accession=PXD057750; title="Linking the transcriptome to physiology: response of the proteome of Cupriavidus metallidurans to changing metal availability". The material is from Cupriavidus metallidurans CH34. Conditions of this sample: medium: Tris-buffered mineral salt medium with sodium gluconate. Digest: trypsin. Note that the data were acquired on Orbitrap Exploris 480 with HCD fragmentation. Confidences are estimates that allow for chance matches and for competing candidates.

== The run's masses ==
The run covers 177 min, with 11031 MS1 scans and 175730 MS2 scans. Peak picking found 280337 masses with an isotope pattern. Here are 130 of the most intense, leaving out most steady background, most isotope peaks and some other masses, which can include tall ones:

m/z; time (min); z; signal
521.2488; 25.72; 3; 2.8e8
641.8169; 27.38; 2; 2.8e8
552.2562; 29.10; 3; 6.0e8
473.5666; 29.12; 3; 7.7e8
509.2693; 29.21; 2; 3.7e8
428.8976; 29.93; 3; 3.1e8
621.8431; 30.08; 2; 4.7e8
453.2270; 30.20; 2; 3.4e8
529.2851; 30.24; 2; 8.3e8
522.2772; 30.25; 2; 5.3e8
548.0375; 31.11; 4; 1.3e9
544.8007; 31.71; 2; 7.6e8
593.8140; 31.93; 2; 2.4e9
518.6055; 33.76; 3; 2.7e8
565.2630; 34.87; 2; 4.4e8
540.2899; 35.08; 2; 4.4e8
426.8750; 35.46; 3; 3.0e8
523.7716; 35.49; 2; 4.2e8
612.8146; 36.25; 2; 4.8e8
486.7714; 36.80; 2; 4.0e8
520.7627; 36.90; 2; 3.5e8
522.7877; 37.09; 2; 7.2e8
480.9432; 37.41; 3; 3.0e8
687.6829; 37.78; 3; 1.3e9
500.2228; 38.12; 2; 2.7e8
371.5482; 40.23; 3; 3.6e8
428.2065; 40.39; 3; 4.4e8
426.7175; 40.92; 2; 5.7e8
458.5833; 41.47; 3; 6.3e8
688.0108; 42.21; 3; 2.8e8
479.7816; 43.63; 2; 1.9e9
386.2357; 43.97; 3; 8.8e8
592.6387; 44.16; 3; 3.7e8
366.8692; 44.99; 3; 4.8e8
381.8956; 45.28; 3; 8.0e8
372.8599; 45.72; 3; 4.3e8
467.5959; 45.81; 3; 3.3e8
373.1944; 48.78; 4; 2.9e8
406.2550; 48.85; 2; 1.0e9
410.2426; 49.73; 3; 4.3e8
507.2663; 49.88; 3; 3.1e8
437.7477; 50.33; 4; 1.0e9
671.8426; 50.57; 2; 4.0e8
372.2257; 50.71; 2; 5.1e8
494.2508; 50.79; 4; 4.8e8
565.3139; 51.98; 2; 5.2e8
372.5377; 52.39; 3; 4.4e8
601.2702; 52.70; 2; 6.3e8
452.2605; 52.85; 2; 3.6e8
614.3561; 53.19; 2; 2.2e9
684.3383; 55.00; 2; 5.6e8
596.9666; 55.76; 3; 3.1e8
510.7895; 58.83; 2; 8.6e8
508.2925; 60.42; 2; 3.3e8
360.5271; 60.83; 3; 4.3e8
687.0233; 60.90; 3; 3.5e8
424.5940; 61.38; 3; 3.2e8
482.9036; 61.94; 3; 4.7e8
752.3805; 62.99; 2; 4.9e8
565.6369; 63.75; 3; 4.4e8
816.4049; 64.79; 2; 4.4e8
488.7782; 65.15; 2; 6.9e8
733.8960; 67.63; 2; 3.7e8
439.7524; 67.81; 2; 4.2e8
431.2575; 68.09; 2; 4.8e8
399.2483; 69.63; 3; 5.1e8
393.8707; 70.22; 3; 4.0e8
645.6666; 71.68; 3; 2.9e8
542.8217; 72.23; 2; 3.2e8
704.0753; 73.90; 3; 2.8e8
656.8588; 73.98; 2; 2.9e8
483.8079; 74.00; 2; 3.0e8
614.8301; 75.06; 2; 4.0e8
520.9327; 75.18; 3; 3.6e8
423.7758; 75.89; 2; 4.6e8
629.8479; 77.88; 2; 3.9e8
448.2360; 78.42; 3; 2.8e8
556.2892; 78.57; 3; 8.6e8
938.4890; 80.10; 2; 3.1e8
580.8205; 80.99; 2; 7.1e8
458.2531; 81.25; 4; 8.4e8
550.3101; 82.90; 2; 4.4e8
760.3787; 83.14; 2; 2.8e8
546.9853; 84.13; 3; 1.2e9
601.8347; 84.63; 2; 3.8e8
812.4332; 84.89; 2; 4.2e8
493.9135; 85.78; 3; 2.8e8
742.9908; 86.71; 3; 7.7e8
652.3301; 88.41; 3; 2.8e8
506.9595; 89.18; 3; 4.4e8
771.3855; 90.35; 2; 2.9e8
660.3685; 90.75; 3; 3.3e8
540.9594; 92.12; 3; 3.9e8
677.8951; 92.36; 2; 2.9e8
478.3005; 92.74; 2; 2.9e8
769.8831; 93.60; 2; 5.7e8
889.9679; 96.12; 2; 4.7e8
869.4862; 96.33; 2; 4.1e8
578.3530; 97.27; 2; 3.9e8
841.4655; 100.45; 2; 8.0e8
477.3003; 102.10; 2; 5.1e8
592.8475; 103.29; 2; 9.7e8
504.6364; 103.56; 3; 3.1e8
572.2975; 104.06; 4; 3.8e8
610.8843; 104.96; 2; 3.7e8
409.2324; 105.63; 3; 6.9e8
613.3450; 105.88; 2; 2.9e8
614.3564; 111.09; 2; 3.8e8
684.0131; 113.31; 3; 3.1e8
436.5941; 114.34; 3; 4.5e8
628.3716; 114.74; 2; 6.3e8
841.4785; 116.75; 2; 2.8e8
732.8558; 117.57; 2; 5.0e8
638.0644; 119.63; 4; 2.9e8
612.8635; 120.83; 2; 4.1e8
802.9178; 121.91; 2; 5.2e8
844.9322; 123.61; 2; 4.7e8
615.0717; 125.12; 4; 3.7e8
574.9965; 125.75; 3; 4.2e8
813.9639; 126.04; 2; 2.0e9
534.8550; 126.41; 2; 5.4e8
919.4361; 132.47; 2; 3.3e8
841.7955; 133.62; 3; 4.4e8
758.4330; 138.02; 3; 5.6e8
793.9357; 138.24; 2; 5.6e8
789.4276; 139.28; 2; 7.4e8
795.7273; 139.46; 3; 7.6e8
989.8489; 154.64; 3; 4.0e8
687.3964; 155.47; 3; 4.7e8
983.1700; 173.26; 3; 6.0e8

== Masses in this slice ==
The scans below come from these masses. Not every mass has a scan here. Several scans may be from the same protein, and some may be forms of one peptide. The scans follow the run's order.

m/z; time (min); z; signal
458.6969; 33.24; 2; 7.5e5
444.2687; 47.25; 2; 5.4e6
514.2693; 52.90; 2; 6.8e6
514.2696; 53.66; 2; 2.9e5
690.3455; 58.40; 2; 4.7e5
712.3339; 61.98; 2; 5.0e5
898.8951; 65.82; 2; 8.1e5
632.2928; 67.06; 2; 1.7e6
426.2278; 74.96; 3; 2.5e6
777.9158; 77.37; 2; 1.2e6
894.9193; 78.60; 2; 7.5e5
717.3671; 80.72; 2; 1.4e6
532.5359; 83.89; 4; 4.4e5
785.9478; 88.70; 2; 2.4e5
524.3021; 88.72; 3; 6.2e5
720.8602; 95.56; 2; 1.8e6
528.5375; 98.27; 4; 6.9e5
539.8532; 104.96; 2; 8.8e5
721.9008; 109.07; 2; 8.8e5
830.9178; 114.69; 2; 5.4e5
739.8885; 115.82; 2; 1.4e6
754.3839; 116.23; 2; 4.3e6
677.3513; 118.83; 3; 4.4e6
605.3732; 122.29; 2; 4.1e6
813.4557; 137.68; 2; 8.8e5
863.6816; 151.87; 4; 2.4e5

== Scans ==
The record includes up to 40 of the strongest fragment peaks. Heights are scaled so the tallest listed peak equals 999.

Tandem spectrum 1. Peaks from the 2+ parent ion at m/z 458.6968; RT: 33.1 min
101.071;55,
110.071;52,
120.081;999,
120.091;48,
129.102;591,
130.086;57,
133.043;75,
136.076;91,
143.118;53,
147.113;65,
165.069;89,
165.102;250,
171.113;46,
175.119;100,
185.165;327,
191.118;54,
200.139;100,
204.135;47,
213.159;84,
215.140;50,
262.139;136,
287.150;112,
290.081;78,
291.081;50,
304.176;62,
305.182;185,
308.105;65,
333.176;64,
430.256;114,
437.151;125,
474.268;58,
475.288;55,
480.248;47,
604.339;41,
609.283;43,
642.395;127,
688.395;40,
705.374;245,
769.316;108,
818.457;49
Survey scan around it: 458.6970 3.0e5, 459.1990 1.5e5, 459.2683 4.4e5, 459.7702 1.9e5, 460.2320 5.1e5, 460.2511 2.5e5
Assigned peaks: 120.081 = immonium F; 262.139 = y2; 437.151 = b3; 769.316 = y6; 133.043 = immonium C(cam); 308.105 = b2; 333.176 = y3; 480.248 = y4; 609.283 = y5
First choice: FC(cam)EFAKD, probability 0.99
Source protein: Bleomycin resistance protein (Rmet_1778, Q1LMG9)

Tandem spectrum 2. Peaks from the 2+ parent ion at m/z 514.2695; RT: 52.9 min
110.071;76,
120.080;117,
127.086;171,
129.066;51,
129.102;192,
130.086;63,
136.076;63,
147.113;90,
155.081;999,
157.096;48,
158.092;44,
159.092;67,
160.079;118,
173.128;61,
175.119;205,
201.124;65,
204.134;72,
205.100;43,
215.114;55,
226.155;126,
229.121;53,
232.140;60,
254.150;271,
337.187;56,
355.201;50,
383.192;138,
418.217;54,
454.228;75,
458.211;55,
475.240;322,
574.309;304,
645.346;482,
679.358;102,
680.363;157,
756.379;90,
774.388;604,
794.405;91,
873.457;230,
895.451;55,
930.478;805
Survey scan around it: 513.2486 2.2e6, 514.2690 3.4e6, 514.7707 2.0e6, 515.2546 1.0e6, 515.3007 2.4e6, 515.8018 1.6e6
Assigned peaks: 155.081 = b2; 930.478 = y9; 774.388 = y7; 645.346 = y6; 475.240 = y4; 574.309 = y5; 254.150 = b3; 873.457 = y8; 175.119 = y1; 129.102 = int. GV-CO; 127.086 = a2; 383.192 = b4; 226.155 = a3; 756.379 = y7-H2O; 454.228 = b5; 159.092 = immonium W; 232.140 = y2; 215.114 = y2-NH3; 458.211 = y4-NH3; 418.217 = y3; 157.096 = int. GV; 158.092 = y1-NH3
First choice: PGVEAVGWGR, probability 0.99
Source protein: Bleomycin resistance protein (Rmet_1778, Q1LMG9)

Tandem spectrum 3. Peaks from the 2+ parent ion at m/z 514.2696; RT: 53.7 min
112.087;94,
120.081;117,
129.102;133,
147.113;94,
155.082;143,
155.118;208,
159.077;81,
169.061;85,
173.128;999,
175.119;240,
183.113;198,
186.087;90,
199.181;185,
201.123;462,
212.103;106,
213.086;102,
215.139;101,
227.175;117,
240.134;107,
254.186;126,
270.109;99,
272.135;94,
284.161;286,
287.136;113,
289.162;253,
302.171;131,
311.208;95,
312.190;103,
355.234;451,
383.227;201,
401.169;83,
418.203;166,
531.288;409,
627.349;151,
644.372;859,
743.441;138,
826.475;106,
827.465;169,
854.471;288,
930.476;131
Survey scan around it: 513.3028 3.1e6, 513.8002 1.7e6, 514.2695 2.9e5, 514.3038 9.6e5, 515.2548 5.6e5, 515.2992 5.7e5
Assigned peaks: 175.119 = y1; 155.082 = b2; 930.476 = y9; 112.087 = immonium R-NH3
First choice: PGVEAVGWGR, probability 0.45 / PGDVLEIER, probability 0.10 / other, probability 0.45
More than one peptide fits the precursor and some of the fragments.
Source protein: Bleomycin resistance protein (Rmet_1778, Q1LMG9), if the peptide is right

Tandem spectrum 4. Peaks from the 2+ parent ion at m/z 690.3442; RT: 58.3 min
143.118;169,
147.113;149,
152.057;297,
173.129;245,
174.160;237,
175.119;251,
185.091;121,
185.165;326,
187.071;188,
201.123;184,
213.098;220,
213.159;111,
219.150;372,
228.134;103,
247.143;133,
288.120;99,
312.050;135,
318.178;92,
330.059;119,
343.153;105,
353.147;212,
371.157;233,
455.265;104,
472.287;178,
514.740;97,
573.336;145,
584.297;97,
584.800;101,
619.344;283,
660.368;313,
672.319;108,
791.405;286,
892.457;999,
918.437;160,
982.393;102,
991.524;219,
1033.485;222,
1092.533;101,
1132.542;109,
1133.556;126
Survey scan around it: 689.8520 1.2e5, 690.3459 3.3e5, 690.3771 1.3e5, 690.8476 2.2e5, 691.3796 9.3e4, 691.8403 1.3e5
Assigned peaks: 892.457 = y8; 660.368 = y6; 791.405 = y7; 175.119 = y1; 371.157 = b4-H2O; 991.524 = y9; 187.071 = b2; 472.287 = y4; 573.336 = y5; 455.265 = y4-NH3; 288.120 = b3
First choice: ADTTVTMSTPLSR, probability 0.99
Source protein: Ferric alcaligin E (aleB, Q1LPC2)

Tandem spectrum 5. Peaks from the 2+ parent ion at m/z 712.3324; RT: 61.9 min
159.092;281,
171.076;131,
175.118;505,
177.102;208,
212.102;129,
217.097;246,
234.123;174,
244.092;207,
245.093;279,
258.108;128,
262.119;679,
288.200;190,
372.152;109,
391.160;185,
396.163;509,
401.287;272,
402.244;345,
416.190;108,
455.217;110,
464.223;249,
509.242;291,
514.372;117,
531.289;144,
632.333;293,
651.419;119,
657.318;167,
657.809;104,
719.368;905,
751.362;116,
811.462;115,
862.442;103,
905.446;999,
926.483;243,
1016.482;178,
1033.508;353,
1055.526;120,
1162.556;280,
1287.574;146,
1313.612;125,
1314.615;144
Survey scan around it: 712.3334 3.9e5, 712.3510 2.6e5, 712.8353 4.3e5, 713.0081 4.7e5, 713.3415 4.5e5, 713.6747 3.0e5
Assigned peaks: 905.446 = y8; 719.368 = y7; 262.119 = b2; 175.118 = y1; 1033.508 = y9; 402.244 = y4; 632.333 = y6; 159.092 = immonium W; 1162.556 = y10; 245.093 = b2-NH3; 244.092 = int. NE; 288.200 = y2; 391.160 = b3; 1016.482 = y9-NH3; 234.123 = a2; 531.289 = y5; 258.108 = int. EQ; 372.152 = int. NEQ
First choice: FNEQWSTEGGLR, probability 0.99
Source protein: Ferric alcaligin E (aleB, Q1LPC2)

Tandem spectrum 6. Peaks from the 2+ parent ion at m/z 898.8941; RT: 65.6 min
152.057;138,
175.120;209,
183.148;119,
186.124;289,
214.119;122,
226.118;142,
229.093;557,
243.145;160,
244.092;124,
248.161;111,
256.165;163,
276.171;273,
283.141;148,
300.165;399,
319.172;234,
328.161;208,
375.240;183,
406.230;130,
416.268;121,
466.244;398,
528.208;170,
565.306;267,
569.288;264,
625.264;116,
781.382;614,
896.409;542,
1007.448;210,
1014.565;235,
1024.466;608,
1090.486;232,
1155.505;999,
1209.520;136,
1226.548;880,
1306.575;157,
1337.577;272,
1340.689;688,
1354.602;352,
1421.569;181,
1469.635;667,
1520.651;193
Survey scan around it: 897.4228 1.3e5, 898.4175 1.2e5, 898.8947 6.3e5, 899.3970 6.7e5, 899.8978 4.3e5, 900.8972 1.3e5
Assigned peaks: 1155.505 = y10; 1226.548 = y11; 1469.635 = y13; 781.382 = y7; 1024.466 = y9; 229.093 = b3; 896.409 = y8; 300.165 = a4; 466.244 = y4; 1354.602 = y12; 186.124 = int. NV-CO; 1337.577 = y12-NH3; 565.306 = y5; 319.172 = y3; 1007.448 = y9-NH3; 175.120 = y1; 328.161 = b4; 1209.520 = y11-NH3; 244.092 = int. DQ; 214.119 = int. NV; 625.264 = b7-NH3
First choice: GGNVDQAMQDSEVFGSR, probability 0.99
Source protein: Ferric alcaligin E (aleB, Q1LPC2)

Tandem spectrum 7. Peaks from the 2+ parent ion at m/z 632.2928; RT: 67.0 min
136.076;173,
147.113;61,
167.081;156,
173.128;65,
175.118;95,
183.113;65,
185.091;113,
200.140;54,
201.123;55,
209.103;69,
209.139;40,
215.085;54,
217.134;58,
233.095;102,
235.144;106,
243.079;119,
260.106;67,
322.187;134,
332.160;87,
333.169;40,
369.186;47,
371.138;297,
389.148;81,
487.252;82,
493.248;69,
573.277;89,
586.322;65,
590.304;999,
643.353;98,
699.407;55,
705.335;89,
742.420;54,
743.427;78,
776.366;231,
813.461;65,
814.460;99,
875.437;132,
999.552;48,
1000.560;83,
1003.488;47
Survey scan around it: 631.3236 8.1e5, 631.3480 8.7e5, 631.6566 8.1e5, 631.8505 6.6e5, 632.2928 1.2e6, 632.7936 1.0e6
Assigned peaks: 590.304 = y5; 371.138 = b3-H2O; 776.366 = y7; 875.437 = y8; 243.079 = b2-H2O; 233.095 = a2; 175.118 = y1; 573.277 = y5-NH3; 705.335 = y6; 389.148 = b3; 493.248 = y4; 260.106 = int. MQ; 1003.488 = y9
First choice: EMQVADPFGNR, probability 0.99
Source protein: Bleomycin resistance protein (Rmet_1778, Q1LMG9)

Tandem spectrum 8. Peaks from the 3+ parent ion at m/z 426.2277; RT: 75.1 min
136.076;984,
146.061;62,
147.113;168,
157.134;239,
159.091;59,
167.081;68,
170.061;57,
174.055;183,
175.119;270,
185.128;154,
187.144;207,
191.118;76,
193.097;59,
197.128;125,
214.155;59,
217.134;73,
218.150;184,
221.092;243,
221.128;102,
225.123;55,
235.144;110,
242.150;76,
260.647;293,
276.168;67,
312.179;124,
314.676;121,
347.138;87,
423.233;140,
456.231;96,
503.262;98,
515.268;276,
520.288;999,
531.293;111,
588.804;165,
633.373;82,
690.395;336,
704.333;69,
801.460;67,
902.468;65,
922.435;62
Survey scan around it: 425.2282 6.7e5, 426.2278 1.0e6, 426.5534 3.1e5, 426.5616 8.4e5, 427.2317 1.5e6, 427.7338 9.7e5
Assigned peaks: 218.150 = y2; 147.113 = y1; 242.150 = b2; 704.333 = y6; 922.435 = y8; 214.155 = a2; 225.123 = b2-NH3
First choice: IQLAFSHFDAK, probability 0.85 / other, probability 0.15
Source protein: Ferric alcaligin E (aleB, Q1LPC2)

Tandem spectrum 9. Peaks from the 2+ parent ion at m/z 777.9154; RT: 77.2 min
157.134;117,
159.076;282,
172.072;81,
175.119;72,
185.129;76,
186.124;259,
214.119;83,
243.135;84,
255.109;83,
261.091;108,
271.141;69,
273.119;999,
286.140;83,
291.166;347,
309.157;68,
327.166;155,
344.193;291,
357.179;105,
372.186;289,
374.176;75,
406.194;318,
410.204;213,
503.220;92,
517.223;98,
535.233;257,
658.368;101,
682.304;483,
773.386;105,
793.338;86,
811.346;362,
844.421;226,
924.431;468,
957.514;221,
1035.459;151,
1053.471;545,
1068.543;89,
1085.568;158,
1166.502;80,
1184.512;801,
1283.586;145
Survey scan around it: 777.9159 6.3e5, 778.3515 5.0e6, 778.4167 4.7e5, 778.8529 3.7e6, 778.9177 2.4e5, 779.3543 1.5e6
Assigned peaks: 844.421 = y7; 957.514 = y8; 1085.568 = y9; 157.134 = a2; 773.386 = y6; 357.179 = b4; 658.368 = y5; 1068.543 = y9-NH3; 185.129 = b2; 175.119 = y1
First choice: ALDGLQLADQNQIR, probability 0.90
Source protein: Ferric alcaligin E (aleB, Q1LPC2)
Probable second peptide in the scan: TGNVMELEFEDGSK [z=2] - 159.076 = b2; 273.119 = b3; 291.166 = y3; 372.186 = b4; 406.194 = y4; 535.233 = y5; 682.304 = y6; 811.346 = y7; 924.431 = y8; 1053.471 = y9; 1184.512 = y10; 1283.586 = y11

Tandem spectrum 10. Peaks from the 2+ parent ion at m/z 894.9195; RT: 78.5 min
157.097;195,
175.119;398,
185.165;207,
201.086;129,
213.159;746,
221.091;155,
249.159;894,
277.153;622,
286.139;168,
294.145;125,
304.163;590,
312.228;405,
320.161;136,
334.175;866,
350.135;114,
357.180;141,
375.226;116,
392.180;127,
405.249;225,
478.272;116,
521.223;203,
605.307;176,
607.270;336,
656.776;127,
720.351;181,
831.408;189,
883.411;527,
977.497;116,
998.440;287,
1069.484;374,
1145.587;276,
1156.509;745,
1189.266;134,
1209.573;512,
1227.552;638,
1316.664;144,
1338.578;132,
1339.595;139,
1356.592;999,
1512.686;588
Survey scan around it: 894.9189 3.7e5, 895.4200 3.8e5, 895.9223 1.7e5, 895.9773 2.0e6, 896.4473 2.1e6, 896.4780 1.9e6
Assigned peaks: 1356.592 = y12; 249.159 = a2; 334.175 = b3; 1156.509 = y10; 1227.552 = y11; 277.153 = b2; 304.163 = y2; 1512.686 = y14; 883.411 = y7; 175.119 = y1; 1069.484 = b10; 607.270 = y5; 998.440 = y8; 157.097 = int. GV; 720.351 = b7; 286.139 = int. GVE; 221.091 = int. YG; 357.180 = int. GVEA; 320.161 = int. YGV; 1338.578 = y12-H2O; 201.086 = int. EA; 392.180 = int. DYL; 350.135 = int. ADY
First choice: IYGVEASADYLSTDER, probability 0.99
Source protein: Ferric alcaligin E (aleB, Q1LPC2)

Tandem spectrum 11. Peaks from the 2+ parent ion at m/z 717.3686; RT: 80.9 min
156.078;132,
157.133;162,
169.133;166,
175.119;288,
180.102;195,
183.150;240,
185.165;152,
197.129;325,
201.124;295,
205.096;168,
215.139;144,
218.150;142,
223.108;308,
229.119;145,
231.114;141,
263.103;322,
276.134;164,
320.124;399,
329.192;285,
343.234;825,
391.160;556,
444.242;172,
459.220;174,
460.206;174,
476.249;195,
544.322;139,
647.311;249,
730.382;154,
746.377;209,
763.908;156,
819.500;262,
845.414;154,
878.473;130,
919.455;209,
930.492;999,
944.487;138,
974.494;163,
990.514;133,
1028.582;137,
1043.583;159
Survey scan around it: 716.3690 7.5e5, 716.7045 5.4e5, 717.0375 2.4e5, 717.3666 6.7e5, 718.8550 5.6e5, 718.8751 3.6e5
Assigned peaks: 930.492 = y9; 343.234 = y3; 391.160 = b4; 320.124 = int. GFD; 276.134 = b3; 1043.583 = y10
First choice: AGFDIGSSDLQPVK, probability 0.65 / other, probability 0.35
Source protein: Ferric alcaligin E (aleB, Q1LPC2), if the peptide is right

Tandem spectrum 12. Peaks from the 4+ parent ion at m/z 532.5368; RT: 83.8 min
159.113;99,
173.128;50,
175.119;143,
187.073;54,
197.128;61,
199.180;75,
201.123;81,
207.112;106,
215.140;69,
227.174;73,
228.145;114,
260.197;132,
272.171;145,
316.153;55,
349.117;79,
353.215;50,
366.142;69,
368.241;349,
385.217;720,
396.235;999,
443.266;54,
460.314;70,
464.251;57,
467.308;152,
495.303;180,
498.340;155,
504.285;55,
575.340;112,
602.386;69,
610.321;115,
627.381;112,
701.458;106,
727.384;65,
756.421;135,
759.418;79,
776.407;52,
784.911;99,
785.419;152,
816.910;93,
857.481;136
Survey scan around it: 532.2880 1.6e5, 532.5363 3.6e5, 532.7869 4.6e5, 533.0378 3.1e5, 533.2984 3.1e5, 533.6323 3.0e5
Assigned peaks: 396.235 = b4; 368.241 = a4; 495.303 = b5; 467.308 = a5; 260.197 = y2; 228.145 = b2; 575.340 = y5; 816.910 = y15^2; 460.314 = y4; 316.153 = int. LDS
First choice: RAPAVN(deam)GTM(ox)RPEAALDSLLK, probability 0.80 / other, probability 0.20
Source protein: Ferric alcaligin E (aleB, Q1LPC2), if the peptide is right

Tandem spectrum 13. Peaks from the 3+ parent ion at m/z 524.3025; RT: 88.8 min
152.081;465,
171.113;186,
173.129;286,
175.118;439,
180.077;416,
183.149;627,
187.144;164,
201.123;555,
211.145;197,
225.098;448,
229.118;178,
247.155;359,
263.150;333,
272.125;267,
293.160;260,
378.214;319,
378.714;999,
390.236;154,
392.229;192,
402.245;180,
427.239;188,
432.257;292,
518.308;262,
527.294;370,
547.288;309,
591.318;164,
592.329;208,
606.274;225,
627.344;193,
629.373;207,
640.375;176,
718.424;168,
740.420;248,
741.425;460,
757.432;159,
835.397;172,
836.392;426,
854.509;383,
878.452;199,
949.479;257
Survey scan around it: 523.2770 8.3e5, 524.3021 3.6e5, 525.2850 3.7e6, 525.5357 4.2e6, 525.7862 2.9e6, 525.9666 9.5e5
Assigned peaks: 175.118 = y1; 518.308 = parent-H2O^3; 629.373 = y5; 627.344 = b6-NH3; 402.245 = y3; 757.432 = y6
First choice: KDTVTVGIQNLLNR, probability 0.90
Source protein: Ferric alcaligin E (aleB, Q1LPC2)

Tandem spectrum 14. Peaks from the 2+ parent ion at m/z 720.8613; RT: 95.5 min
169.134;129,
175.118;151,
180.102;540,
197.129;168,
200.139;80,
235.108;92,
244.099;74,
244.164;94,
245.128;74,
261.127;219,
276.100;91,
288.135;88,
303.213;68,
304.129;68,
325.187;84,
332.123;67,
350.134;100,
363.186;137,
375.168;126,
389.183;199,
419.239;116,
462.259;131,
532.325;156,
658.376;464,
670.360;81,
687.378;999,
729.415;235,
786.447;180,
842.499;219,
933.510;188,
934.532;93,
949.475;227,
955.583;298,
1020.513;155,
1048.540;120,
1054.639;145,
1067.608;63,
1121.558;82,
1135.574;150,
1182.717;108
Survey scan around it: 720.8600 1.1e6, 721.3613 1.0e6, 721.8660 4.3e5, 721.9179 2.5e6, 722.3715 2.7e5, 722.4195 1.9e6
Assigned peaks: 687.378 = y6; 933.510 = y8; 786.447 = y7; 175.118 = y1; 1135.574 = y10; 375.168 = b4-H2O; 1048.540 = y9; 350.134 = int. FSD; 288.135 = b3-H2O; 332.123 = int. FSD-H2O
First choice: ASFSDFVPLSQSR, probability 0.99
Source protein: Ferric alcaligin E (aleB, Q1LPC2)

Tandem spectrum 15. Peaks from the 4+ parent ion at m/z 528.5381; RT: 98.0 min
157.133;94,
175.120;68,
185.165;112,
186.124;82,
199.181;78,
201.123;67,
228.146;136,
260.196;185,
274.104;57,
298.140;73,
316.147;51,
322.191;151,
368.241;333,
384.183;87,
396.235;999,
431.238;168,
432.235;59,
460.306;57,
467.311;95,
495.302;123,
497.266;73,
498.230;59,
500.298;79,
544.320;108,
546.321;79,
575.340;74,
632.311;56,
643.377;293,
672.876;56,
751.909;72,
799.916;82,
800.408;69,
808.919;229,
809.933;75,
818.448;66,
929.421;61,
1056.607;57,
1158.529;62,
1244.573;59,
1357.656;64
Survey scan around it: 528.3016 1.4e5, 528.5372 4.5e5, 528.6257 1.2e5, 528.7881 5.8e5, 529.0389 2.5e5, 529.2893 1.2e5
Assigned peaks: 396.235 = b4; 368.241 = a4; 808.919 = y15^2; 260.196 = y2; 228.146 = b2; 495.302 = b5; 467.311 = a5; 799.916 = y15-H2O^2; 575.340 = y5; 298.140 = int. PEA; 800.408 = y15-NH3^2; 201.123 = int. SL; 274.104 = int. N(deam)GT; 632.311 = b12-H2O^2
First choice: RAPAVN(deam)GTMRPEAALDSLLK, probability 0.40 / other, probability 0.60
Source protein: Ferric alcaligin E (aleB, Q1LPC2), if the peptide is right

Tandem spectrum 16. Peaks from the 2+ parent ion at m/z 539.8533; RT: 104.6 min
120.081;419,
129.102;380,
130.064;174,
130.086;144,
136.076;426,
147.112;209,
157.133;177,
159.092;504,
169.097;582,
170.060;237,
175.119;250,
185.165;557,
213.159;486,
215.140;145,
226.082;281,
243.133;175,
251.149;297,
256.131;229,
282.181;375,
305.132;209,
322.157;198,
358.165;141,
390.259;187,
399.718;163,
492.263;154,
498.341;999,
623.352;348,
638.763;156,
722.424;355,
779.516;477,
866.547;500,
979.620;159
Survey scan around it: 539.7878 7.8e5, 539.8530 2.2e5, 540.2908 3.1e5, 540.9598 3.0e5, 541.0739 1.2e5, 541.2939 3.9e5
Assigned peaks: 498.341 = y4; 185.165 = a2; 866.547 = y8; 213.159 = b2; 779.516 = y7; 282.181 = b3-H2O; 175.119 = y1; 256.131 = int. SPA; 390.259 = y7^2
First choice: VLSPAIPILR, probability 0.99
Source protein: Bleomycin resistance protein (Rmet_1778, Q1LMG9)

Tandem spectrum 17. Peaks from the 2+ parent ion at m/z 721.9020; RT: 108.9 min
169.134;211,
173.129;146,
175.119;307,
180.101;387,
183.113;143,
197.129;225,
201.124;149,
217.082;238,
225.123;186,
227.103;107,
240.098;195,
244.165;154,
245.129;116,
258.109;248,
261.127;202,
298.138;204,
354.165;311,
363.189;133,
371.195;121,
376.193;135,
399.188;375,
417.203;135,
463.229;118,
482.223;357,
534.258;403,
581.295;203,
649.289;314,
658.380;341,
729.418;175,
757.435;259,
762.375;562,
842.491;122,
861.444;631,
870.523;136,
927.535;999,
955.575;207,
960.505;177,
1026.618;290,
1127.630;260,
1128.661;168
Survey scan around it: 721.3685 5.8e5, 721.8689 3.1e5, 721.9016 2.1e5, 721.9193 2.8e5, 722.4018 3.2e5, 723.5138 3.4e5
Assigned peaks: 927.535 = y8; 399.188 = b4-H2O; 175.119 = y1; 1026.618 = y9; 757.435 = y6; 217.082 = b2; 298.138 = b3-H2O; 870.523 = y7; 417.203 = b4
First choice: DTVTVGIQNLLNR, probability 0.99
Source protein: Ferric alcaligin E (aleB, Q1LPC2)

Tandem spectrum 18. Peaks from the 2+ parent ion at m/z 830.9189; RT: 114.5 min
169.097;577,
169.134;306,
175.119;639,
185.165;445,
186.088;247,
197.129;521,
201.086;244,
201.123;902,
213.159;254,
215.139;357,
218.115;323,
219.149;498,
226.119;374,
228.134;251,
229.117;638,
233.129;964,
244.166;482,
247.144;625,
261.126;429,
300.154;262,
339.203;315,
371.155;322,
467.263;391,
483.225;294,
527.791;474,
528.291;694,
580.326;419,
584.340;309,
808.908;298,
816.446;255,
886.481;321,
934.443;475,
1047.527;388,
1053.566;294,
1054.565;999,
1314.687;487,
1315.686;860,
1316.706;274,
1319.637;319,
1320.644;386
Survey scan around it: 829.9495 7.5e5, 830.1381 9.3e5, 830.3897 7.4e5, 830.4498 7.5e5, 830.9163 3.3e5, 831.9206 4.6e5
Assigned peaks: 201.123 = a2; 175.119 = y1; 229.117 = b2; 934.443 = y7; 1047.527 = y8; 1320.644 = y11 iso1; 1319.637 = y11
First choice: DLLGSQLSAQFYYR, probability 0.90
Source protein: Ferric alcaligin E (aleB, Q1LPC2)

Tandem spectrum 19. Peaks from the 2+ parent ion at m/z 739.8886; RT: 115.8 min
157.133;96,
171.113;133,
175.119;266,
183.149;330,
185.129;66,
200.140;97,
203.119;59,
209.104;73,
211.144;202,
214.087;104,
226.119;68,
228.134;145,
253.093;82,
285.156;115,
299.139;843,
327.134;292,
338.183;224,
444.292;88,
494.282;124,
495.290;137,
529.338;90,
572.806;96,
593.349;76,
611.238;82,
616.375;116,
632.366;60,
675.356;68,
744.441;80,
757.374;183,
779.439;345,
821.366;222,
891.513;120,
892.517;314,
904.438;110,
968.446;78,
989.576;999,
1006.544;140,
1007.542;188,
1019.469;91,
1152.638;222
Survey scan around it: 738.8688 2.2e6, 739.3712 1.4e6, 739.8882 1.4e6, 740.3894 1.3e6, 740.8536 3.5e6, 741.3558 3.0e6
Assigned peaks: 989.576 = y8; 299.139 = a2; 779.439 = y6; 183.149 = int. PL-CO; 892.517 = y7; 327.134 = b2; 175.119 = y1; 1152.638 = y9; 211.144 = int. PL; 495.290 = y8^2; 616.375 = y5; 529.338 = y4
First choice: YYYPLYSQLLR, probability 0.99
Source protein: Ferric alcaligin E (aleB, Q1LPC2)

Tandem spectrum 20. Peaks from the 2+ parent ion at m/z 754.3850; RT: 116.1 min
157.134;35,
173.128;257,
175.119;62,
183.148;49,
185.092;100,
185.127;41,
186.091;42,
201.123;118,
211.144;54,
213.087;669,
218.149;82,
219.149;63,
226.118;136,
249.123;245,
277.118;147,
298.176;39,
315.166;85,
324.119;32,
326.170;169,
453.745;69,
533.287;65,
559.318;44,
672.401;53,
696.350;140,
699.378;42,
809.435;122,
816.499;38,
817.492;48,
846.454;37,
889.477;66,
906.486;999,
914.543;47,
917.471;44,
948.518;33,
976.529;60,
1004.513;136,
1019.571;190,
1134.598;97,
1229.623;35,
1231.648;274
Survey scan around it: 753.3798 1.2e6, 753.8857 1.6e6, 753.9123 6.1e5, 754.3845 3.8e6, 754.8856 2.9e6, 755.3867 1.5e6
Assigned peaks: 906.486 = y7; 213.087 = int. PD; 1231.648 = y10; 249.123 = a2; 1019.571 = y8; 326.170 = int. PDL; 277.118 = b2; 696.350 = y5; 809.435 = y6; 185.092 = int. PD-CO; 1134.598 = y9; 453.745 = y7^2; 533.287 = y4; 175.119 = y1; 211.144 = int. LP; 183.148 = int. LP-CO
First choice: FEPDLPLYMQVR, probability 0.99
Source protein: Bleomycin resistance protein (Rmet_1778, Q1LMG9)

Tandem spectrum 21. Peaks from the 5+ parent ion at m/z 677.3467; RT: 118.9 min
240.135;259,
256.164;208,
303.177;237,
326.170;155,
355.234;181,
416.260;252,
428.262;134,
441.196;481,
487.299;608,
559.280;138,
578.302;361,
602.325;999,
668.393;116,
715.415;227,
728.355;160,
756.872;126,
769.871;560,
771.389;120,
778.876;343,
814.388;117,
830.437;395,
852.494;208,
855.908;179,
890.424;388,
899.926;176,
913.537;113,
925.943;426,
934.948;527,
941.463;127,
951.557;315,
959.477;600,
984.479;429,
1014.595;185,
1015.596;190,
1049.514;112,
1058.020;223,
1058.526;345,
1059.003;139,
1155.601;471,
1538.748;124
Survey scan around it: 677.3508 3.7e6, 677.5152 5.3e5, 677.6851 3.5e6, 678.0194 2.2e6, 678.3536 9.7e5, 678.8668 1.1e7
Assigned peaks: 602.325 = y5; 487.299 = y4; 959.477 = y8; 769.871 = b15-H2O^2; 934.948 = b19^2; 441.196 = int. PVED; 1155.601 = y10; 984.479 = b20^2; 925.943 = b19-H2O^2; 830.437 = y7; 890.424 = b18-H2O^2; 578.302 = y10^2; 1058.526 = b21^2 iso1; 778.876 = b15^2; 240.135 = b3-H2O; 416.260 = y3; 303.177 = y2; 715.415 = y6; 1058.020 = b21^2; 855.908 = b17^2; 728.355 = b14^2; 326.170 = int. PVE; 941.463 = y8-H2O; 1538.748 = b15-H2O
First choice: SGLTLHLSEHHGDATPGSAVFIPVEDIDALQR, probability 0.90
Source protein: Bleomycin resistance protein (Rmet_1778, Q1LMG9)

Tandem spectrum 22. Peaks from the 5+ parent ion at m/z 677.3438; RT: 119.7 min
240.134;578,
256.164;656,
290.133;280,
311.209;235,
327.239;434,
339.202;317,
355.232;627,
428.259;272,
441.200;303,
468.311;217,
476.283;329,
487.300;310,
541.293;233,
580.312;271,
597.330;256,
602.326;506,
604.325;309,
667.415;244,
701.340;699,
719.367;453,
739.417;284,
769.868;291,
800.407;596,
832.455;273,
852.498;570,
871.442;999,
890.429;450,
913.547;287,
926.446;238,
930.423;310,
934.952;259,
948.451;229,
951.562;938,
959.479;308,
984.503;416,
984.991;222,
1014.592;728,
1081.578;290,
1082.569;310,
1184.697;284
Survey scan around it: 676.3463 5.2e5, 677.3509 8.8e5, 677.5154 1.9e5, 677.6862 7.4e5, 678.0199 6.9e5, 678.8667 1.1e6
Same precursor as scan 21. Shared peaks include that scan's b19^2, y4, y5 and y8.
Assigned peaks: 240.134 = b3-H2O; 602.326 = y5; 890.429 = b18-H2O^2; 487.300 = y4; 959.479 = y8; 769.868 = b15-H2O^2; 934.952 = b19^2
First choice: SGLTLHLSEHHGDATPGSAVFIPVEDIDALQR, probability 0.60 / other, probability 0.40
Source protein: Bleomycin resistance protein (Rmet_1778, Q1LMG9), if the peptide is right
Probable second peptide in the scan: IAAVIGAAANVIAAE [z=2] - 256.164 = b3; 290.133 = y3; 355.232 = b4; 667.415 = b8; 852.498 = b10; 951.562 = b11

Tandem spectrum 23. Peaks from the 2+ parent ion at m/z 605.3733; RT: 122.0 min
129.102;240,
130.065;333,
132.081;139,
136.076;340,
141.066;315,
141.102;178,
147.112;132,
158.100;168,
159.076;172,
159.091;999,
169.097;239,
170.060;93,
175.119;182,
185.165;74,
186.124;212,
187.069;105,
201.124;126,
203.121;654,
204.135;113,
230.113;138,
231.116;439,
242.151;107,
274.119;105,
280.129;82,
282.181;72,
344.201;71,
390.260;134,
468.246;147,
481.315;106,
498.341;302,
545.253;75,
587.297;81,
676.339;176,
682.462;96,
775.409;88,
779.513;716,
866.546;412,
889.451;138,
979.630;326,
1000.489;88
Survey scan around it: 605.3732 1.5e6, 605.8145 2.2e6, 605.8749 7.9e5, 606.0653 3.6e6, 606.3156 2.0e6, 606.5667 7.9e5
Against scan 16, this peptide measures about 131.04 Da heavier. The peaks in common include that scan's y1, y4, y7, y7^2 and y8. Shifted by that mass: scan 16's b2 to 344.201 (b3 here).
Assigned peaks: 779.513 = y7; 203.121 = a2; 231.116 = b2; 866.546 = y8; 979.630 = y9; 498.341 = y4; 175.119 = y1; 390.260 = y7^2; 481.315 = y4-NH3; 682.462 = y6; 282.181 = int. PAI; 344.201 = b3
First choice: MVLSPAIPILR, probability 0.99
Source protein: Bleomycin resistance protein (Rmet_1778, Q1LMG9)

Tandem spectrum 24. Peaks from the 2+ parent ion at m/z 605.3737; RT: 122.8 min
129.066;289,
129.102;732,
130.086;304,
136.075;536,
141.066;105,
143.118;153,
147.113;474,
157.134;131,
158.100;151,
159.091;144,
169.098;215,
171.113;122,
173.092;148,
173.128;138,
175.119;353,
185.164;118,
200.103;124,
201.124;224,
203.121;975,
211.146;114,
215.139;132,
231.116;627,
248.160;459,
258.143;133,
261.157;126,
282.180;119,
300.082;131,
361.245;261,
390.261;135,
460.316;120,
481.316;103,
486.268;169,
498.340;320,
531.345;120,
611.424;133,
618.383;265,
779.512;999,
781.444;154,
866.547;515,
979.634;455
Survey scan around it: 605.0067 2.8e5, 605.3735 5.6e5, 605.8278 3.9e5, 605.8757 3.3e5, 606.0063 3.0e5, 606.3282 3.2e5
The same precursor as scan 23. Recurring here: that scan's b2, y1, y4, y7, y7^2, y8 and y9.
Assigned peaks: 779.512 = y7; 203.121 = a2; 231.116 = b2; 866.547 = y8; 979.634 = y9; 175.119 = y1; 498.340 = y4; 201.124 = int. LS; 169.098 = int. PA; 173.128 = int. LS-CO; 390.261 = y7^2; 611.424 = y5; 531.345 = y10-NH3^2; 282.180 = int. PAI; 211.146 = int. IP; 481.316 = y4-NH3
First choice: MVLSPAIPILR, probability 0.99
Source protein: Bleomycin resistance protein (Rmet_1778, Q1LMG9)

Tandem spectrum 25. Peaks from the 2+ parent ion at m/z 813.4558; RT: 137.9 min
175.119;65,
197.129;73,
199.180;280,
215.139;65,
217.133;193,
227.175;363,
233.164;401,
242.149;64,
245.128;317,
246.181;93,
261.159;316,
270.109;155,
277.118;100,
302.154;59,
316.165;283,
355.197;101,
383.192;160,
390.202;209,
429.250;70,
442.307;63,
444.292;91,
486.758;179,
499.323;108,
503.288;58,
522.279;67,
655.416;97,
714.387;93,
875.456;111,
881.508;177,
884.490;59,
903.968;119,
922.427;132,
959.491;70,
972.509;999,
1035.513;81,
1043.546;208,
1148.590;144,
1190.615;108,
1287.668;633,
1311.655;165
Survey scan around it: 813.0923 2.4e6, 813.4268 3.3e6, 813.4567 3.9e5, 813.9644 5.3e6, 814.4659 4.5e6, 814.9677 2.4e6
Assigned peaks: 390.202 = y3; 714.387 = y6; 175.119 = y1; 884.490 = y8; 302.154 = b3
First choice: GMLVLLDGIPLNTNR, probability 0.90
Source protein: Ferric alcaligin E (aleB, Q1LPC2)

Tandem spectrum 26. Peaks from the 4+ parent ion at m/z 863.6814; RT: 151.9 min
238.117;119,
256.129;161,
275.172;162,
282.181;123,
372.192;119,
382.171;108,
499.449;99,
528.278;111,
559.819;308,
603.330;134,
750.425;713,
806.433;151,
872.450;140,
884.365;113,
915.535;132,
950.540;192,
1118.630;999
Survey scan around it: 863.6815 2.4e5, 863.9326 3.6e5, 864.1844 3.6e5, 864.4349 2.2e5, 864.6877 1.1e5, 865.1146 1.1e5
Assigned peaks: none
First choice: not identified

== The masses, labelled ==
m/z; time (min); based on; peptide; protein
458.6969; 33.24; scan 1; FC(cam)EFAKD; Bleomycin resistance protein (Q1LMG9)
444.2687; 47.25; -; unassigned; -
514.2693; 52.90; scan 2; PGVEAVGWGR; Bleomycin resistance protein (Q1LMG9)
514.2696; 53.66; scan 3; PGVEAVGWGR (only a guess); Bleomycin resistance protein (Q1LMG9), if the peptide is right
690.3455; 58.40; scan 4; ADTTVTMSTPLSR; aleB
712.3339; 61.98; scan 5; FNEQWSTEGGLR; aleB
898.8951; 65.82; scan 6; GGNVDQAMQDSEVFGSR; aleB
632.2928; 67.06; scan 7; EMQVADPFGNR; Bleomycin resistance protein (Q1LMG9)
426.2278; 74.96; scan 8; IQLAFSHFDAK; aleB
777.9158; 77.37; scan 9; ALDGLQLADQNQIR; aleB
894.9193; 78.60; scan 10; IYGVEASADYLSTDER; aleB
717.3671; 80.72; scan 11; AGFDIGSSDLQPVK (uncertain); aleB, if the peptide is right
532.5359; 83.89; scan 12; RAPAVN(deam)GTM(ox)RPEAALDSLLK (uncertain); aleB, if the peptide is right
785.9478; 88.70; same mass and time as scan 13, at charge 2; KDTVTVGIQNLLNR; aleB
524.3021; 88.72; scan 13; KDTVTVGIQNLLNR; aleB
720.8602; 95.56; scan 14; ASFSDFVPLSQSR; aleB
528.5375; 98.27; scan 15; RAPAVN(deam)GTMRPEAALDSLLK (only a guess); aleB, if the peptide is right
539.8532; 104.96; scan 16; VLSPAIPILR; Bleomycin resistance protein (Q1LMG9)
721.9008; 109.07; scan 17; DTVTVGIQNLLNR; aleB
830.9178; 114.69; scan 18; DLLGSQLSAQFYYR; aleB
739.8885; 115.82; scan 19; YYYPLYSQLLR; aleB
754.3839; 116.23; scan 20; FEPDLPLYMQVR; Bleomycin resistance protein (Q1LMG9)
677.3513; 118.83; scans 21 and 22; SGLTLHLSEHHGDATPGSAVFIPVEDIDALQR; Bleomycin resistance protein (Q1LMG9)
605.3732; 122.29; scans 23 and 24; MVLSPAIPILR; Bleomycin resistance protein (Q1LMG9)
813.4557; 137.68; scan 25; GMLVLLDGIPLNTNR; aleB
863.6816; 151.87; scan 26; unassigned; -

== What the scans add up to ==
- Scans 1, 2, 7, 16, 20, 21, 23 and 24: 7 peptides of Bleomycin resistance protein (Rmet_1778, Q1LMG9). These scans cover residues 1-11, 36-47, 49-80, 92-112 and 115-121 of its 121 residues. Scans 3 and 22 may belong here too.
- Scans 4, 5, 6, 8, 9, 10, 13, 14, 17, 18, 19 and 25: 12 peptides of Ferric alcaligin E (aleB, Q1LPC2). These scans cover residues 216-230, 279-291, 365-375, 398-411, 423-436, 454-470, 543-554, 560-572, 687-702 and 792-816 of its 839 residues. Scans 11, 12 and 15 may belong here too.